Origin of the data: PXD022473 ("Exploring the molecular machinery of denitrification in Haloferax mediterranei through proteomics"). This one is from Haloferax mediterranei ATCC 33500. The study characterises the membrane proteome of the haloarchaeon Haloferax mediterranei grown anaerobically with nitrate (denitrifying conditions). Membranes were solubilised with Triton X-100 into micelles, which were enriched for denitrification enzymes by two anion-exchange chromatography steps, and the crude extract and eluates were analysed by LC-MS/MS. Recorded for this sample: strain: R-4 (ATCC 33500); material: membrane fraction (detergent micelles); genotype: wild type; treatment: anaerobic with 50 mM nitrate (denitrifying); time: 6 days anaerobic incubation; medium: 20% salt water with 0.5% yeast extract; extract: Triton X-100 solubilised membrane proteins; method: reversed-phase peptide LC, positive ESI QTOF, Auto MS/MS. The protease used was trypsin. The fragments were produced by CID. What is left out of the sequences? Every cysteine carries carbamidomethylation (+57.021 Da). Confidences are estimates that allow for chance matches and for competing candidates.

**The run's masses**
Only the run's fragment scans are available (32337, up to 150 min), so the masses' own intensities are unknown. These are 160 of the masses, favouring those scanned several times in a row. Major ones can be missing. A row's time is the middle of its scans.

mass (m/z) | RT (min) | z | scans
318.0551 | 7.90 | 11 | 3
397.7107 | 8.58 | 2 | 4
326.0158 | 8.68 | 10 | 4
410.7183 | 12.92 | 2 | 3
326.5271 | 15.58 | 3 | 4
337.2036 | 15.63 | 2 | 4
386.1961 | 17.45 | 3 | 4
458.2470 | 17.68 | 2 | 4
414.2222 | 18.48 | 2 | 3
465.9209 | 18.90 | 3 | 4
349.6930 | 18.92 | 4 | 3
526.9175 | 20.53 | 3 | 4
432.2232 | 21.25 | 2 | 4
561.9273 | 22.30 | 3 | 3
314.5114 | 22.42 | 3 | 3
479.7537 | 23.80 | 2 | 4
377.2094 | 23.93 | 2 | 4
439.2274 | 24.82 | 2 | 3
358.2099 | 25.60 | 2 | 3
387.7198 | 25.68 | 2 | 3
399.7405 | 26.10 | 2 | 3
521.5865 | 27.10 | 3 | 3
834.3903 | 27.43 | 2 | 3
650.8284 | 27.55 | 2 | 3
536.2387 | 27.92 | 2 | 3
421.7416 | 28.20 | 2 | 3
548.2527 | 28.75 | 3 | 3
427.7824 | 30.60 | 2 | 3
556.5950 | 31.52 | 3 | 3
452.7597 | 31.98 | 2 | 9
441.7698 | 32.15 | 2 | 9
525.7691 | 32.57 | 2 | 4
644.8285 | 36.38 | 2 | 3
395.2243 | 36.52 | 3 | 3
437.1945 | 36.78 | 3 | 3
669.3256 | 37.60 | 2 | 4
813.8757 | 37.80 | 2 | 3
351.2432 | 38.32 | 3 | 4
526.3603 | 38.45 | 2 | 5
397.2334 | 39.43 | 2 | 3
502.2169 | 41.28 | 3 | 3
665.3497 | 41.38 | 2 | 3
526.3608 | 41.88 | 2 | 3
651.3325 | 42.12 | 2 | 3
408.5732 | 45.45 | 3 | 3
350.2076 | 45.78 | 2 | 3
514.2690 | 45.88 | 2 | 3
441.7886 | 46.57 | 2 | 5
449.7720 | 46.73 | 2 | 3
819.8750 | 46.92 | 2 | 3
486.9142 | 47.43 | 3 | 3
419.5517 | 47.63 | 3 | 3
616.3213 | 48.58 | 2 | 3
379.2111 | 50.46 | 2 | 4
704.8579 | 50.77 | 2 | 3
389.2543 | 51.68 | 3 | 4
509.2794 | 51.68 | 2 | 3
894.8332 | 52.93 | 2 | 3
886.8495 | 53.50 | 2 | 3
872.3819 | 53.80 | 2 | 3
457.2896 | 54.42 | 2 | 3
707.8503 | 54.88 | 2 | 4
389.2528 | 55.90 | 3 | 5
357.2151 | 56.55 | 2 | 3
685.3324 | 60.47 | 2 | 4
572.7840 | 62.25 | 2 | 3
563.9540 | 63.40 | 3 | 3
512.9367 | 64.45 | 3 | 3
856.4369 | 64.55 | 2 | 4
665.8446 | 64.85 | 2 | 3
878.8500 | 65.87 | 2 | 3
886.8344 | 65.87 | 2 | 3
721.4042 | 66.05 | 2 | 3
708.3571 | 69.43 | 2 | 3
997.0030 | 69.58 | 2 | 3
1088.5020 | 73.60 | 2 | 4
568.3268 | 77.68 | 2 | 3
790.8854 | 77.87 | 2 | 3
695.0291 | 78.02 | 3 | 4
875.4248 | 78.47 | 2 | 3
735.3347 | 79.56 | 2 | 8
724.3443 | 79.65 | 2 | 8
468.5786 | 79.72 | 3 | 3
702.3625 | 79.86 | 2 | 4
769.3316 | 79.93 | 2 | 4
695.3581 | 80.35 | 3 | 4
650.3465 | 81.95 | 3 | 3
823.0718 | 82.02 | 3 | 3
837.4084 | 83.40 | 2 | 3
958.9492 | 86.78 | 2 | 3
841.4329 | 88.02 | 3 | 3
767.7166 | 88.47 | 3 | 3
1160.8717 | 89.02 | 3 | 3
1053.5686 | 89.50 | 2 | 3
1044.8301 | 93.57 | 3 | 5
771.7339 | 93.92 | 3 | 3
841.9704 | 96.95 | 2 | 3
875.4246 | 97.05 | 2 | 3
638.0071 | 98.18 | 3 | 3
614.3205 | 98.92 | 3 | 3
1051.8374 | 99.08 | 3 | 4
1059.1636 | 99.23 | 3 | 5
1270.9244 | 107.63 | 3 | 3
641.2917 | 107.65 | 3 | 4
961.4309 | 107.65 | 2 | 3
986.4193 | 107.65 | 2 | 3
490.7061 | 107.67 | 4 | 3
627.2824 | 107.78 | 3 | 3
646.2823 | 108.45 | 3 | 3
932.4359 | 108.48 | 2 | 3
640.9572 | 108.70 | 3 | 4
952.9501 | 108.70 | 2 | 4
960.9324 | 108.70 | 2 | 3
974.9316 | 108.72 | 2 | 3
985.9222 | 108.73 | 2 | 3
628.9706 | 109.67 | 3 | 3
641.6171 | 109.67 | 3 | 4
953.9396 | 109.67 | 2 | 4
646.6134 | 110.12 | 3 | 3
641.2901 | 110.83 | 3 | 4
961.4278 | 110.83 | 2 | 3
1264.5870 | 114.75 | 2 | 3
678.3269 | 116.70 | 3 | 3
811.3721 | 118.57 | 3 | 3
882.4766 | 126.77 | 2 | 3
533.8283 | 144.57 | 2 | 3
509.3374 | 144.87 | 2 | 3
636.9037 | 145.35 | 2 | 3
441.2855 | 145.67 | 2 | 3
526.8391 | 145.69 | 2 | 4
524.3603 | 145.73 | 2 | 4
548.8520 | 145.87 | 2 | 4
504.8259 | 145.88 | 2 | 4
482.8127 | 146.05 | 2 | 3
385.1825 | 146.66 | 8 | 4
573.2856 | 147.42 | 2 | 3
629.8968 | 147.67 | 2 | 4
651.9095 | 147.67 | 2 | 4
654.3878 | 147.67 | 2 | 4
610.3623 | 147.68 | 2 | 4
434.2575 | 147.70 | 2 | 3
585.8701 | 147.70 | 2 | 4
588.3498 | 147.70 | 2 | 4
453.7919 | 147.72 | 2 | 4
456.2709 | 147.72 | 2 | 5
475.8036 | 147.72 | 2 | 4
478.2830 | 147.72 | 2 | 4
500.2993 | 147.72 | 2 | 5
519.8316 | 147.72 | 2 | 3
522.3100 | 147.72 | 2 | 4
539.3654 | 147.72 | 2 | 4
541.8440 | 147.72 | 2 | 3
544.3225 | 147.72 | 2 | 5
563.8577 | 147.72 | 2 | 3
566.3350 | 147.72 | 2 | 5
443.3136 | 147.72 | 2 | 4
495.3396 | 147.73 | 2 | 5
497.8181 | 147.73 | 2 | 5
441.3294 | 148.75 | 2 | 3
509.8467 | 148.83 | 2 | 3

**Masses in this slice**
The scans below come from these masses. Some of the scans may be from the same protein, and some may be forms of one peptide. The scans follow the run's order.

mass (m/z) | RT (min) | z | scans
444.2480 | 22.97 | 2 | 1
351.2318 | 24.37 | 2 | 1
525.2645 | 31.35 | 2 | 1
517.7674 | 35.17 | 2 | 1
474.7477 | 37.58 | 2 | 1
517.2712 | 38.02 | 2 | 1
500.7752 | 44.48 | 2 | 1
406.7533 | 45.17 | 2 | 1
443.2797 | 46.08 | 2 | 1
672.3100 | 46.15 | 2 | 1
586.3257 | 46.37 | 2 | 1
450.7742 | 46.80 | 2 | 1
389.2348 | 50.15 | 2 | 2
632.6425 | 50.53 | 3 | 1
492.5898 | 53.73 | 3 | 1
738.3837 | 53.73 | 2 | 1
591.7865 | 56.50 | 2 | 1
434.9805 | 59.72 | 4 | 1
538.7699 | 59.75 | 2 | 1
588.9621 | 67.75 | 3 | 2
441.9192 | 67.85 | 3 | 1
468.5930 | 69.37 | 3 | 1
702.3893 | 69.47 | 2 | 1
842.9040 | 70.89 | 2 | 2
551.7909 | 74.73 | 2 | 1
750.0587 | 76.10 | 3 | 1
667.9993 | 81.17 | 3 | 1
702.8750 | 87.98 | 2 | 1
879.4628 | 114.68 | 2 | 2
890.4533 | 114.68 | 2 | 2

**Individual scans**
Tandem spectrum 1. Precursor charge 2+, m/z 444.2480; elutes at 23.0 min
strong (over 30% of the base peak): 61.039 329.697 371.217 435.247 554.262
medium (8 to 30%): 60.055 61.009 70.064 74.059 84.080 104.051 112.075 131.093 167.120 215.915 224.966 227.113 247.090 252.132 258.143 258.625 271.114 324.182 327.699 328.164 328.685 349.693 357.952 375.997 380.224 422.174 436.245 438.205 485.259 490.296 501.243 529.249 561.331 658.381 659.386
Suggested sequence: AGTPALTTR
Probability correct: 0.55
Lower-ranked matches: none found
Fragment annotation:
70.064	imm(P)
74.059	imm(T)
329.697	y6++
371.217	y7-H2O++
380.224	y7++
435.247	precursor-H2O++
490.296	y4
561.331	y5
658.381	y6

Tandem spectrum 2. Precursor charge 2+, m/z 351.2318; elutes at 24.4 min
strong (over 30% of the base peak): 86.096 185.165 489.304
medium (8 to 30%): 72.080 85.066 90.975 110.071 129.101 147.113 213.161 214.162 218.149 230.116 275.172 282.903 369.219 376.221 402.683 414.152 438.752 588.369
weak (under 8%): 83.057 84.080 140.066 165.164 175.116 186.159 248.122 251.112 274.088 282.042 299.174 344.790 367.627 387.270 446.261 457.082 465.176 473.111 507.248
Suggested sequence: IVITGAK
Probability correct: 0.98
Lower-ranked matches: none found
Fragment annotation:
72.080	imm(V)
84.080	imm(K-NH3)
86.096	imm(L/I)
129.101	y1-H2O
147.113	y1
185.165	a2
213.161	b2
218.149	y2
230.116	internal-TGA
275.172	y3
376.221	y4
489.304	y5
588.369	y6

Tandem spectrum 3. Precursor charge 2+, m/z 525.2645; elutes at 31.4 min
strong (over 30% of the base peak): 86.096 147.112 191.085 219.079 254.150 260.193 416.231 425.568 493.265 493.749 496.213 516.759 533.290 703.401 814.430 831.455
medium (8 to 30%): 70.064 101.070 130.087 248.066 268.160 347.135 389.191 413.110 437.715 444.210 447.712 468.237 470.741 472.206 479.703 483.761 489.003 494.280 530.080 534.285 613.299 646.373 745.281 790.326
Suggested sequence: M[Oxidation]AQGLSADIK
Probability correct: 0.90
Lower-ranked matches: none found
Fragment annotation:
86.096	imm(L/I)
101.070	imm(Q)
130.087	y1-NH3
147.112	y1
191.085	a2
219.079	b2
260.193	y2
347.135	b3
416.231	y8++
493.265	precursor-CH4SO++
516.759	precursor-NH3++
533.290	y5
646.373	y6
703.401	y7
790.326	b8
814.430	y8-NH3
831.455	y8

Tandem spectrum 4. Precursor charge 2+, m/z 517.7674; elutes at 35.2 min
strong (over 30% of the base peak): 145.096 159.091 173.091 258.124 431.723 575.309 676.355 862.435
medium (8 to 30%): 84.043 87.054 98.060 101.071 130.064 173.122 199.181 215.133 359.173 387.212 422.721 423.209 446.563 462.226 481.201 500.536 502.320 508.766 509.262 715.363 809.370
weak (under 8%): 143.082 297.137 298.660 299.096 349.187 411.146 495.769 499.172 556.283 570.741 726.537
Suggested sequence: TAWTLNNSK
Probability correct: 0.99
Lower-ranked matches: none found
Fragment annotation:
87.054	imm(N)
145.096	a2
159.091	imm(W)
173.091	b2
258.124	internal-AW
359.173	b3
422.721	y7-H2O++
423.209	y7-NH3++
431.723	y7++
462.226	y4
575.309	y5
676.355	y6
862.435	y7

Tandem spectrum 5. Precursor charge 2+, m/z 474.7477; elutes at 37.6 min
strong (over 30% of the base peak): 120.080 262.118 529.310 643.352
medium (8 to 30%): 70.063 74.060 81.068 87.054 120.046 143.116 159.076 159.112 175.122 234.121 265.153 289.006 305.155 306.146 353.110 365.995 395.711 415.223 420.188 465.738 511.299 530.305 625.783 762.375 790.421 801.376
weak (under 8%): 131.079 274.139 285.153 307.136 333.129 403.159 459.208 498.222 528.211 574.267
Suggested sequence: SAFNPSGIR
Probability correct: 0.99
Lower-ranked matches: none found
Fragment annotation:
70.063	imm(P)
87.054	imm(N)
120.080	imm(F)
159.076	b2
175.122	y1
262.118	internal-FN
306.146	b3
395.711	y7++
403.159	b4-NH3
415.223	y4-NH3
420.188	b4
465.738	precursor-H2O++
511.299	y5-H2O
529.310	y5
643.352	y6
790.421	y7

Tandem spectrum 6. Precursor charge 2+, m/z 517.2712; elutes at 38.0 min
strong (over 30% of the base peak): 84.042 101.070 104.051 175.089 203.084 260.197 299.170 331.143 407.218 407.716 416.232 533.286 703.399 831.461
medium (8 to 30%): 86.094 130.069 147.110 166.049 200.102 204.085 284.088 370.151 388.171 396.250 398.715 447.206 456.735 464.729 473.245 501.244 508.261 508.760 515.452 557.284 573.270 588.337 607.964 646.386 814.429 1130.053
Relative to scan 3, the neutral mass is about 15.99 Da lighter. Shared peaks include scan 3's y1, y2, y5, y6, y7, y8 and y8++. Shifted by that mass: scan 3's b3 to 331.143.
Suggested sequence: MAQGLSADIK
Probability correct: 0.99
Lower-ranked matches: none found
Fragment annotation:
86.094	imm(L/I)
101.070	imm(Q)
104.051	imm(M)
147.110	y1
175.089	a2
200.102	internal-AQ
203.084	b2
260.197	y2
299.170	internal-QGL
331.143	b3
370.151	b4-H2O
388.171	b4
407.716	y8-NH3++
416.232	y8++
501.244	b5
508.261	precursor-H2O++
508.760	precursor-NH3++
533.286	y5
646.386	y6
703.399	y7
814.429	y8-NH3
831.461	y8

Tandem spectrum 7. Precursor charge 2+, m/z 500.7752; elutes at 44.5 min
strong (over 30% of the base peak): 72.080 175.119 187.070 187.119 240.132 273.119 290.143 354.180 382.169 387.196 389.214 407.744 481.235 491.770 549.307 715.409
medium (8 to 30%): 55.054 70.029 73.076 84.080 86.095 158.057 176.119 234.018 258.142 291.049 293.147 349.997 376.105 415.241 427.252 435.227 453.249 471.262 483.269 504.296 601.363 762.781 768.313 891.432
Suggested sequence: EGVNVLVDR
Probability correct: 0.99
Lower-ranked matches: none found
Fragment annotation:
72.080	imm(V)
86.095	imm(L/I)
175.119	y1
187.070	b2
258.142	a3
273.119	y2-NH3
290.143	y2
382.169	b4-H2O
389.214	y3
407.744	y7++
427.252	y8-H2O++
481.235	b5-H2O
491.770	precursor-H2O++
601.363	y5
715.409	y6

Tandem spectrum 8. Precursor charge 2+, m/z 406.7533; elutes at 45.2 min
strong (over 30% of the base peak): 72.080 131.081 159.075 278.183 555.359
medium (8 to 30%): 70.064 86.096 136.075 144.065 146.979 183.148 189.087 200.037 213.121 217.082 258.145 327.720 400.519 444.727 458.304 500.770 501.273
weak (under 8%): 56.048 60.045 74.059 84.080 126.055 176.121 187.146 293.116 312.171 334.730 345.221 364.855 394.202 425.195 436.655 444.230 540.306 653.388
Suggested sequence: SAVPLGIR
Probability correct: 0.98
Lower-ranked matches: none found
Fragment annotation:
60.045	a1
70.064	imm(P)
72.080	imm(V)
86.096	imm(L/I)
131.081	a2
159.075	b2
258.145	b3
278.183	y5++
327.720	y6++
345.221	y3
458.304	y4
555.359	y5

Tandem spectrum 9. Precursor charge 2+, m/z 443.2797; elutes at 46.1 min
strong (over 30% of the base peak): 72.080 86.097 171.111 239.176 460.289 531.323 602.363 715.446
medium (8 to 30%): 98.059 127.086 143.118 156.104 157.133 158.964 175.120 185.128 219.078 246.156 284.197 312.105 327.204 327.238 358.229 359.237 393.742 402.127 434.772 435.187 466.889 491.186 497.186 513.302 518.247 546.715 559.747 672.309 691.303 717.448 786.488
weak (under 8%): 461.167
Suggested sequence: VALAATLAR
Probability correct: 0.99
Lower-ranked matches: none found
Fragment annotation:
72.080	imm(V)
86.097	imm(L/I)
143.118	a2
157.133	internal-AL-CO
171.111	b2
175.120	y1
185.128	internal-AL
246.156	y2
284.197	b3
327.204	internal-ALAA
358.229	y7++
359.237	y3
393.742	y8++
434.772	precursor-NH3++
460.289	y4
531.323	y5
602.363	y6
715.446	y7
786.488	y8

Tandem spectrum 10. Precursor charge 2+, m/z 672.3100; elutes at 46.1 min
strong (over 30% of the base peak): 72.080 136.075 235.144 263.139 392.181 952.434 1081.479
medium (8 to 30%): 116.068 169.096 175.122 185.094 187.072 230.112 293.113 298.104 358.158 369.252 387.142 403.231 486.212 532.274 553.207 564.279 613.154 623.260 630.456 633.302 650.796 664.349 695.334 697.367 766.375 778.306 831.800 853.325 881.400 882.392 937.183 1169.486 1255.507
Suggested sequence: VYEADAYEDLR
Probability correct: 0.99
Lower-ranked matches: none found
Fragment annotation:
72.080	imm(V)
136.075	imm(Y)
175.122	y1
187.072	internal-AD
235.144	a2
263.139	b2
293.113	internal-YE
358.158	internal-EDL
392.181	b3
403.231	y3
532.274	y4
695.334	y5
766.375	y6
881.400	y7
952.434	y8
1081.479	y9
1169.486	b10

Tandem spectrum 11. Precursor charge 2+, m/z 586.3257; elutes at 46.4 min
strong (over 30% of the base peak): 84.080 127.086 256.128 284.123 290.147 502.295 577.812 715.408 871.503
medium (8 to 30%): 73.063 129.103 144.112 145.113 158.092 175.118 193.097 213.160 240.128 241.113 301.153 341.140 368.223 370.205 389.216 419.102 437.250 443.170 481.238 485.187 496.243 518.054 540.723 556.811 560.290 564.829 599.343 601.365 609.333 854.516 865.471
Relative to scan 7, the neutral mass is about 171.10 Da heavier. Shared peaks include scan 7's y1, y2, y3, y5 and y6.
Suggested sequence: K[Carbamyl]EGVNVLVDR
Probability correct: 0.70
Lower-ranked matches: [Carbamyl]-KEGVNVLVDR, probability 0.20
Fragment annotation (top candidate):
144.112	a1
158.092	y1-NH3
175.118	y1
213.160	internal-VL
284.123	b2-NH3
290.147	y2
301.153	b2
341.140	b3-NH3
389.216	y3
502.295	y4
577.812	precursor-NH3++
601.365	y5
715.408	y6
865.471	b8-NH3
871.503	y8

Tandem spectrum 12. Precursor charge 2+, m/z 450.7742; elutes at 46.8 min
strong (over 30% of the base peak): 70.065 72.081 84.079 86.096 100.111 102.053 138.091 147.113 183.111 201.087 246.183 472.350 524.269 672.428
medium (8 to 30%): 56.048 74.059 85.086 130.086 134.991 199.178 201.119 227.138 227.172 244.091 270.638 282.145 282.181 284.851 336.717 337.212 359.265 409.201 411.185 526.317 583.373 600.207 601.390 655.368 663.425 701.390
Suggested sequence: EVAELIVK
Probability correct: 0.99
Lower-ranked matches: none found
Fragment annotation:
72.081	imm(V)
86.096	imm(L/I)
102.053	a1
130.086	y1-NH3
147.113	y1
201.087	internal-AE
246.183	y2
282.145	b3-H2O
336.717	y6++
359.265	y3
411.185	b4-H2O
472.350	y4
524.269	b5-H2O
601.390	y5
655.368	b6
672.428	y6

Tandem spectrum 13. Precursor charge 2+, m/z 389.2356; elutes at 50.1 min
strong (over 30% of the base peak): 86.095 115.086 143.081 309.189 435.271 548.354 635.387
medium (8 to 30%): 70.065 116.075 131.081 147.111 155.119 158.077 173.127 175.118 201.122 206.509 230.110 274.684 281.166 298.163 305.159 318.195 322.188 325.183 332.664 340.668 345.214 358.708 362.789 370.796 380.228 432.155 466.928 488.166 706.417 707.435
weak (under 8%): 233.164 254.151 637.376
Suggested sequence: AASLIFR
Probability correct: 0.99
Lower-ranked matches: none found
Fragment annotation:
86.095	imm(L/I)
115.086	a2
143.081	b2
173.127	internal-SL-CO
175.118	y1
201.122	internal-SL
230.110	b3
274.684	y4++
305.159	y2-NH3
309.189	y5-H2O++
318.195	y5++
322.188	y2
325.183	b4-H2O
380.228	precursor-H2O++
435.271	y3
548.354	y4
635.387	y5
706.417	y6

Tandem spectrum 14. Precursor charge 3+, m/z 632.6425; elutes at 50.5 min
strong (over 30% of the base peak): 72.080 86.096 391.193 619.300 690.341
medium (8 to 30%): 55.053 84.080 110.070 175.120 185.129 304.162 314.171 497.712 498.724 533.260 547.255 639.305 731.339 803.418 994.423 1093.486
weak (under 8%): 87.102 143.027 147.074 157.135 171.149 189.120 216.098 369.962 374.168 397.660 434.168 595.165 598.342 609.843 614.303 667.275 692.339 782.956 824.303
Suggested sequence: VVNNHDDEAVLAEVSER
Probability correct: 0.90
Lower-ranked matches: none found
Fragment annotation:
72.080	imm(V)
86.096	imm(L/I)
110.070	imm(H)
157.135	internal-LA-CO
171.149	a2
175.120	y1
185.129	internal-LA
304.162	y2
314.171	internal-LAE
374.168	y3-NH3
391.193	y3
497.712	b9++
547.255	b10++
619.300	y5
639.305	b12++
690.341	y6
803.418	y7
994.423	b9
1093.486	b10

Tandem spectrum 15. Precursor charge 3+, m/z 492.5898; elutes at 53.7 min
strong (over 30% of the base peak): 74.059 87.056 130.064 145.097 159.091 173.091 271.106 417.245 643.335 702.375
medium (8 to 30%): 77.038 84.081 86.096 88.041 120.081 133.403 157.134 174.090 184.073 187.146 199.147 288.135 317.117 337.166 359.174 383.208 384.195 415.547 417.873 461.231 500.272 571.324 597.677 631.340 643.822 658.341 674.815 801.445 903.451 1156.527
Suggested sequence: no peptide assigned

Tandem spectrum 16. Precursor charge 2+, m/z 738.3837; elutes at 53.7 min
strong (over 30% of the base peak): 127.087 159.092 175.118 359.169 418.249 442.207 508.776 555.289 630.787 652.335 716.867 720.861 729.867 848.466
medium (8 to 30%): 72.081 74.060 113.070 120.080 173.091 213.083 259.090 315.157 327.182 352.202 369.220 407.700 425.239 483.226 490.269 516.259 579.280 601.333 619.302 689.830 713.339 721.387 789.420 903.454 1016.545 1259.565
Suggested sequence: TAWTLNNSK[Carbamyl]EIR
Probability correct: 0.40
Lower-ranked matches: none found
Fragment annotation:
74.060	a1
159.092	imm(W)
173.091	b2
175.118	y1
359.169	b3
442.207	b4-H2O
508.776	y8++
555.289	b5-H2O
652.335	y10++
729.867	precursor-NH3++
789.420	y6
903.454	y7
1016.545	y8

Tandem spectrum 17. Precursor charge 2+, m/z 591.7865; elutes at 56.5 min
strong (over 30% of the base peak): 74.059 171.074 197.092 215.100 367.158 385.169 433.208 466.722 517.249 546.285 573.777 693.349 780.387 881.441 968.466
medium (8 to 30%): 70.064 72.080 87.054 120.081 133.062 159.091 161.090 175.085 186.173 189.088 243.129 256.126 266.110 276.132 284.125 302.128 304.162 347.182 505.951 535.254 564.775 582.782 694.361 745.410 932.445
Suggested sequence: [Acetyl]-ATSTSFLEER
Probability correct: 0.99
Lower-ranked matches: none found
Fragment annotation:
74.059	imm(T)
120.081	imm(F)
161.090	internal-TS-CO
171.074	internal-TS-H2O
189.088	internal-TS
197.092	b2-H2O
215.100	b2
284.125	b3-H2O
304.162	y2
347.182	y5++
385.169	b4-H2O
433.208	y3
535.254	y9++
546.285	y4
582.782	precursor-H2O++
693.349	y5
780.387	y6
881.441	y7
968.466	y8

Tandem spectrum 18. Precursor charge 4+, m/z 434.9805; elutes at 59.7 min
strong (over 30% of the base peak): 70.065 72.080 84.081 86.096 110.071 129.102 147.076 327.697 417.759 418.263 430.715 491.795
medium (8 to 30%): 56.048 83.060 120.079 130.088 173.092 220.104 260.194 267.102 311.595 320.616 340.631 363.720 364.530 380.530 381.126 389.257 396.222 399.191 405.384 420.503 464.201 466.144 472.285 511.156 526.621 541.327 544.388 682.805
Suggested sequence: CTHEEVFGPHVALLK
Probability correct: 0.90
Lower-ranked matches: none found
Fragment annotation:
70.065	imm(P)
72.080	imm(V)
84.081	imm(K-NH3)
86.096	imm(L/I)
110.071	imm(H)
120.079	imm(F)
129.102	y1-H2O
130.088	y1-NH3
260.194	y2
389.257	y7++
417.759	y8++
430.715	precursor-NH3++++
682.805	b12++

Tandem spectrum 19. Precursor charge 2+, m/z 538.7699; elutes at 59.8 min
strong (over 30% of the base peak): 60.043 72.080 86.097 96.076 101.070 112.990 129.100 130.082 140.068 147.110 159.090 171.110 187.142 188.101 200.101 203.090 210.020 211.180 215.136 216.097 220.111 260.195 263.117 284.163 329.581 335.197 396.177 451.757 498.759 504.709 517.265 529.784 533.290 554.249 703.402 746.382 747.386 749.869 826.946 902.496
Relative to scan 6, the neutral mass is about 43.00 Da heavier. Recurring here: that scan's y1, y2, y5 and y7.
Suggested sequence: [Carbamyl]-MAQGLSADIK
Probability correct: 0.85
Lower-ranked matches: none found
Fragment annotation:
86.097	imm(L/I)
101.070	imm(Q)
147.110	y1
260.195	y2
451.757	y9++
533.290	y5
703.402	y7
902.496	y9

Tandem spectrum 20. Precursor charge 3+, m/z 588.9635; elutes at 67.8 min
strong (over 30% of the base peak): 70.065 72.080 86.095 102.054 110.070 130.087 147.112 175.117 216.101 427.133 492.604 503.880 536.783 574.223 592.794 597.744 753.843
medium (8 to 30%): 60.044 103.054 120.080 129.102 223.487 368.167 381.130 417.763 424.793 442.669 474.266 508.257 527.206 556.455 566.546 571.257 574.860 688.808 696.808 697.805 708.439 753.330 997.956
Suggested sequence: no confident match

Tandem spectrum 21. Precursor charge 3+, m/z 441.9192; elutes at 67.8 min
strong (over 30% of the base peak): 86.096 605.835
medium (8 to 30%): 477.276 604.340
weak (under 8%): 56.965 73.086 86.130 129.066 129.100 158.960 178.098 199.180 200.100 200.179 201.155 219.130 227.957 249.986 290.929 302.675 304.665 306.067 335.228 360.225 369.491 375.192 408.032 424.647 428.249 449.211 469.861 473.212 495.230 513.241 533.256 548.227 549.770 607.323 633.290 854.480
Suggested sequence: IGAEVHLPFGGVK
Probability correct: 0.98
Lower-ranked matches: none found
Fragment annotation:
86.096	imm(L/I)
129.066	internal-GA
129.100	y1-H2O
302.675	y6++
360.225	y4
477.276	y9++
604.340	y6
605.835	y12++
607.323	b6
854.480	y8

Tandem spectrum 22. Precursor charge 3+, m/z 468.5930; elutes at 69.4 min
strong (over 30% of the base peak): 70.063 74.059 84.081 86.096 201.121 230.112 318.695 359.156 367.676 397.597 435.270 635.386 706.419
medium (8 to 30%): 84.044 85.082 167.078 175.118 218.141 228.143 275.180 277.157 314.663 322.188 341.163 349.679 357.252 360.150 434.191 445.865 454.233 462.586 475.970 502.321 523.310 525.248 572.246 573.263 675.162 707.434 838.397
Compared with scan 13, the neutral mass is about 626.30 Da heavier. The peaks in common include scan 13's y1, y2, y3, y5 and y6.
Suggested sequence: TQEPK[Carbamyl]AASLIFR
Probability correct: 0.90
Lower-ranked matches: none found
Fragment annotation:
70.063	imm(P)
74.059	a1
84.044	imm(E-H2O)
86.096	imm(L/I)
175.118	y1
218.141	y3++
230.112	b2
322.188	y2
341.163	b6-NH3++
349.679	b6++
359.156	b3
435.270	y3
462.586	precursor-H2O+++
523.310	y9++
635.386	y5
706.419	y6
838.397	b8-H2O

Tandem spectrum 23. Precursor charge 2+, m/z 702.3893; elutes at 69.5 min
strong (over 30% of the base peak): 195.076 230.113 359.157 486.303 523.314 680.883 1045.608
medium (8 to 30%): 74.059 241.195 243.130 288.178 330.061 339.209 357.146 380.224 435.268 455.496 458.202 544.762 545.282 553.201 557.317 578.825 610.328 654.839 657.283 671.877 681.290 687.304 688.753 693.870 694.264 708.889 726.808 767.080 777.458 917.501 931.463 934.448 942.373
Same neutral mass and time as scan 22, whose b2, b3, y3 and y9++ recur. So this is probably the same peptide, although on its own this scan gives no match.
Suggested sequence: no peptide assigned

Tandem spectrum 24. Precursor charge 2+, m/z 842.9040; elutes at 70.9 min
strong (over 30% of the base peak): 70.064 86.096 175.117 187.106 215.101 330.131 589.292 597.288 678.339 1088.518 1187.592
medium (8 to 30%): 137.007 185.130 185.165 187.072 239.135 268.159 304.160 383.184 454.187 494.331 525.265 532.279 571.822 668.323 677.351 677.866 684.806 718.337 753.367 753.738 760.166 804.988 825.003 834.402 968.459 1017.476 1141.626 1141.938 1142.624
Suggested sequence: DVDPAVADALEGEVER
Probability correct: 0.99
Lower-ranked matches: none found
Fragment annotation:
70.064	imm(P)
86.096	imm(L/I)
175.117	y1
187.072	internal-AD
187.106	a2
215.101	b2
304.160	y2
330.131	b3
525.265	internal-PAVADA
532.279	y4
589.292	y5
597.288	b6
668.323	b7
678.339	y13++
718.337	y6
834.402	precursor-NH3++
1017.476	y9
1088.518	y10
1187.592	y11

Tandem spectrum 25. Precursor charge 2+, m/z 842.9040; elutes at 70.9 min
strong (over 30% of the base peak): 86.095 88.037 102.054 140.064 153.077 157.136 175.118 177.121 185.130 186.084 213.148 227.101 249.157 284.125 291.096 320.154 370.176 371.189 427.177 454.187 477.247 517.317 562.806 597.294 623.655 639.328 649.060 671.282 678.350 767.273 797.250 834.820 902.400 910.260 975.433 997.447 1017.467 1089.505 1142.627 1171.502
The same precursor as scan 24 and at about the same time. Recurring here: scan 24's b6, y1, y9 and y13++.
Suggested sequence: DVDPAVADALEGEVER
Probability correct: 0.90
Lower-ranked matches: none found
Fragment annotation:
86.095	imm(L/I)
88.037	a1
102.054	imm(E)
175.118	y1
427.177	b4
597.294	b6
678.350	y13++
1017.467	y9

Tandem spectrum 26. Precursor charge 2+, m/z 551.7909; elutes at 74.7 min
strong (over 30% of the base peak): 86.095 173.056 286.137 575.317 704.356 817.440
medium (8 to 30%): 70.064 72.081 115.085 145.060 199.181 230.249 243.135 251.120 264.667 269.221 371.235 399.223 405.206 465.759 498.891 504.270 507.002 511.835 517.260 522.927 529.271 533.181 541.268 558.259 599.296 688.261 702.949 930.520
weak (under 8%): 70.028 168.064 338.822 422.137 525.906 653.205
Suggested sequence: [Carbamyl]-EIIEAVTER
Probability correct: 0.90
Lower-ranked matches: none found
Fragment annotation:
72.081	imm(V)
86.095	imm(L/I)
145.060	a1
173.056	b1
243.135	internal-IE
286.137	b2
371.235	a3
399.223	b3
405.206	y3
465.759	y8++
504.270	y4
575.317	y5
599.296	b5
704.356	y6
817.440	y7
930.520	y8

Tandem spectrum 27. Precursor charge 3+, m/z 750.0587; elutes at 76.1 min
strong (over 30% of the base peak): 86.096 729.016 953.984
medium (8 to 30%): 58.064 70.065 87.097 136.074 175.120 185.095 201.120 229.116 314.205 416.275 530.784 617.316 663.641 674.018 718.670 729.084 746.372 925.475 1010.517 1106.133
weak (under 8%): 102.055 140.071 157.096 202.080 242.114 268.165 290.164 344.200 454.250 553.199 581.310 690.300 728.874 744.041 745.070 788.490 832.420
Suggested sequence: LDIGPVVDNHIDTLSGGELQR
Probability correct: 0.90
Lower-ranked matches: none found
Fragment annotation:
70.065	imm(P)
86.096	imm(L/I)
102.055	imm(E)
175.120	y1
201.120	a2
229.116	b2
268.165	internal-IGP
314.205	a3
530.784	b10++
674.018	y19+++
744.041	precursor-H2O+++
746.372	y7
925.475	y17++
953.984	y18++
1010.517	y19++

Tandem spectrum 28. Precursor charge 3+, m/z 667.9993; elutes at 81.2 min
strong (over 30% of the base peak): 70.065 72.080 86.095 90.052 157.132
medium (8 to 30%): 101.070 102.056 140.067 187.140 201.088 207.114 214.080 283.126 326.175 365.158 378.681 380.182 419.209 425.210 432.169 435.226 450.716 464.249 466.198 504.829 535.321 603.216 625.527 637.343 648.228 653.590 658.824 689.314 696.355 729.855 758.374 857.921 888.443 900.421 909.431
Suggested sequence: no reliable match

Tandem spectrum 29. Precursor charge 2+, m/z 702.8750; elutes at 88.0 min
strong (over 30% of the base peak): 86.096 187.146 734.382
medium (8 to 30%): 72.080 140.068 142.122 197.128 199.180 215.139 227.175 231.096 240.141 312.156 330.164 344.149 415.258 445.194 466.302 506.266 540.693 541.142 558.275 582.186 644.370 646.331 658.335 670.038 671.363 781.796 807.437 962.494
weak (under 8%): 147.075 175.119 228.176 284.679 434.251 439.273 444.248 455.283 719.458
Suggested sequence: LTDIDLPFSIDR
Probability correct: 0.99
Lower-ranked matches: none found
Fragment annotation:
86.096	imm(L/I)
175.119	y1
187.146	a2
197.128	b2-H2O
215.139	b2
312.156	b3-H2O
330.164	b3
445.194	internal-TDID
558.275	b5
646.331	y11++
671.363	b6
734.382	y6
962.494	y8

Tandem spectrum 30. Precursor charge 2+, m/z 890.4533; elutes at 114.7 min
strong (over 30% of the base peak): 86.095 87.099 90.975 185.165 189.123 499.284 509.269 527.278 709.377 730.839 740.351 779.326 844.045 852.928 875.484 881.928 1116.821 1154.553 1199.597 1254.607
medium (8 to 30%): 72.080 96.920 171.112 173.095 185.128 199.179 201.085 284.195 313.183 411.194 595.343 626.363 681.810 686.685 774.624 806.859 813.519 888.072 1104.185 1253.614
Suggested sequence: EAINVVTDEIDSLGLLG with a sodium ion in place of a proton (+21.982 Da); the site is not settled
Probability correct: 0.40
Lower-ranked matches: none found
Fragment annotation:
72.080	imm(V)
86.095	imm(L/I)
171.112	y2-H2O
173.095	a2
189.123	y2
201.085	b2
284.195	y3-H2O
499.284	a5
509.269	b5-H2O
527.278	b5
709.377	b7-H2O
881.928	precursor-NH3++
1154.553	y11
1253.614	y12
1254.607	y12 iso1

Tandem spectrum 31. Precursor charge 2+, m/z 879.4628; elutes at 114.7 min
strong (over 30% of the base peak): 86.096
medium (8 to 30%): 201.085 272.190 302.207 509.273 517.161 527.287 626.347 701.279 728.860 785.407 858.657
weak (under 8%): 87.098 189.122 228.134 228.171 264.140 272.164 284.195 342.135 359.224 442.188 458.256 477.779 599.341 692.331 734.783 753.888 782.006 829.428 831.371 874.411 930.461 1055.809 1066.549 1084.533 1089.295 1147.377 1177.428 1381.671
Suggested sequence: EAINVVTDEIDSLGLLG
Probability correct: 0.90
Lower-ranked matches: none found
Fragment annotation:
86.096	imm(L/I)
87.098	imm(L/I) iso1
189.122	y2
201.085	b2
228.134	internal-IN
284.195	y3-H2O
302.207	y3
359.224	y4
509.273	b5-H2O
527.287	b5
626.347	b6
1066.549	b10-H2O
1084.533	b10
1381.671	b13-H2O

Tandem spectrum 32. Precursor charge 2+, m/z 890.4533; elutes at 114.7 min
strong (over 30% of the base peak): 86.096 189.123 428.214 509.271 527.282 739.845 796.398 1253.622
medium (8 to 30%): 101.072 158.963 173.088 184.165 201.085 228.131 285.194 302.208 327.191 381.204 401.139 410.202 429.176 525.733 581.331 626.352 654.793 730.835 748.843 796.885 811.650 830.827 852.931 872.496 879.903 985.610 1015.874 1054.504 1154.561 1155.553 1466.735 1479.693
Suggested sequence: no peptide assigned

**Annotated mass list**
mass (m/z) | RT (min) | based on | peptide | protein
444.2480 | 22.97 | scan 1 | AGTPALTTR (uncertain) | glyA, if the peptide is right
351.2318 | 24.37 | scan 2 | IVITGAK | tbp3
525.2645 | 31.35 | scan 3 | M[Oxidation]AQGLSADIK | putA
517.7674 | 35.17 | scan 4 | TAWTLNNSK | putA
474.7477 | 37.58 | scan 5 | SAFNPSGIR | glyA
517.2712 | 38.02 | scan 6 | MAQGLSADIK | putA
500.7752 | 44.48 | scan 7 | EGVNVLVDR | putA
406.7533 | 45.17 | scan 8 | SAVPLGIR | DUF3054 domain-containing protein (I3R8I0)
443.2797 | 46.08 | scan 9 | VALAATLAR | ATPase (I3R1L6)
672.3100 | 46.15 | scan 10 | VYEADAYEDLR | putA
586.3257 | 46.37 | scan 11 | K[Carbamyl]EGVNVLVDR (site uncertain) | putA
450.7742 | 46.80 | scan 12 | EVAELIVK | glyA
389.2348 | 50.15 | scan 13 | AASLIFR | tbp3
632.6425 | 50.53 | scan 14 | VVNNHDDEAVLAEVSER | glyA
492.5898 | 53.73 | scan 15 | unknown | -
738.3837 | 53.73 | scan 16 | TAWTLNNSK[Carbamyl]EIR (only a guess) | putA, if the peptide is right
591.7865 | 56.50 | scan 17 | [Acetyl]-ATSTSFLEER | DUF3054 domain-containing protein (I3R8I0)
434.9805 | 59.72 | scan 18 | CTHEEVFGPHVALLK | putA
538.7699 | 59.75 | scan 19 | [Carbamyl]-MAQGLSADIK | putA
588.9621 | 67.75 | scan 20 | unknown | -
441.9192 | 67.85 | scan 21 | IGAEVHLPFGGVK | putA
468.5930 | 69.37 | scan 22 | TQEPK[Carbamyl]AASLIFR | tbp3
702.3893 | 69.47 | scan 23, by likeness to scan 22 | TQEPK[Carbamyl]AASLIFR | tbp3
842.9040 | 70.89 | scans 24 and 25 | DVDPAVADALEGEVER | glyA
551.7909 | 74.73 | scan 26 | [Carbamyl]-EIIEAVTER | putA
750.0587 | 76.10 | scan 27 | LDIGPVVDNHIDTLSGGELQR | ATPase (I3R1L6)
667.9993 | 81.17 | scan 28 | unknown | -
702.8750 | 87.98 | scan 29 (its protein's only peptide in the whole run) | LTDIDLPFSIDR | Membrane protein (I3R5J2) (rests on one peptide)
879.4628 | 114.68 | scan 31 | EAINVVTDEIDSLGLLG | tbp3
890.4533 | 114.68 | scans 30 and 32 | EAINVVTDEIDSLGLLG plus a sodium ion in place of a proton (+21.982 Da), site not determined (only a guess) | tbp3, if the peptide is right

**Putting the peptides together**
- Scans 2, 13, 22 and 31: 4 peptides of TATA-box-binding protein (tbp3, I3R6J6). These scans cover residues 51-62, 159-165 and 172-188 of its 188 residues. Scan 30 may belong here too.
- Scans 3, 4, 6, 7, 10, 11, 18, 19, 21 and 26: 8 peptides of Aldehyde dehydrogenase (putA, I3R3V2). These scans cover residues 344-353, 375-400, 450-462, 473-490 and 494-503 of its 507 residues. Scan 16 may belong here too.
- Scans 5, 12, 14, 24 and 25: 4 peptides of Serine hydroxymethyltransferase (glyA, A0A059TY94). These scans cover residues 8-23, 354-362 and 380-404 of its 416 residues. Scan 1 may belong here too.
- Scans 8 and 17: 2 peptides of DUF3054 domain-containing protein (HFX_2870, I3R8I0). These scans cover residues 2-11 and 82-89 of its 138 residues.
- Scans 9 and 27: 2 peptides of ATPase (HFX_0390, I3R1L6). These scans cover residues 210-239 of its 604 residues.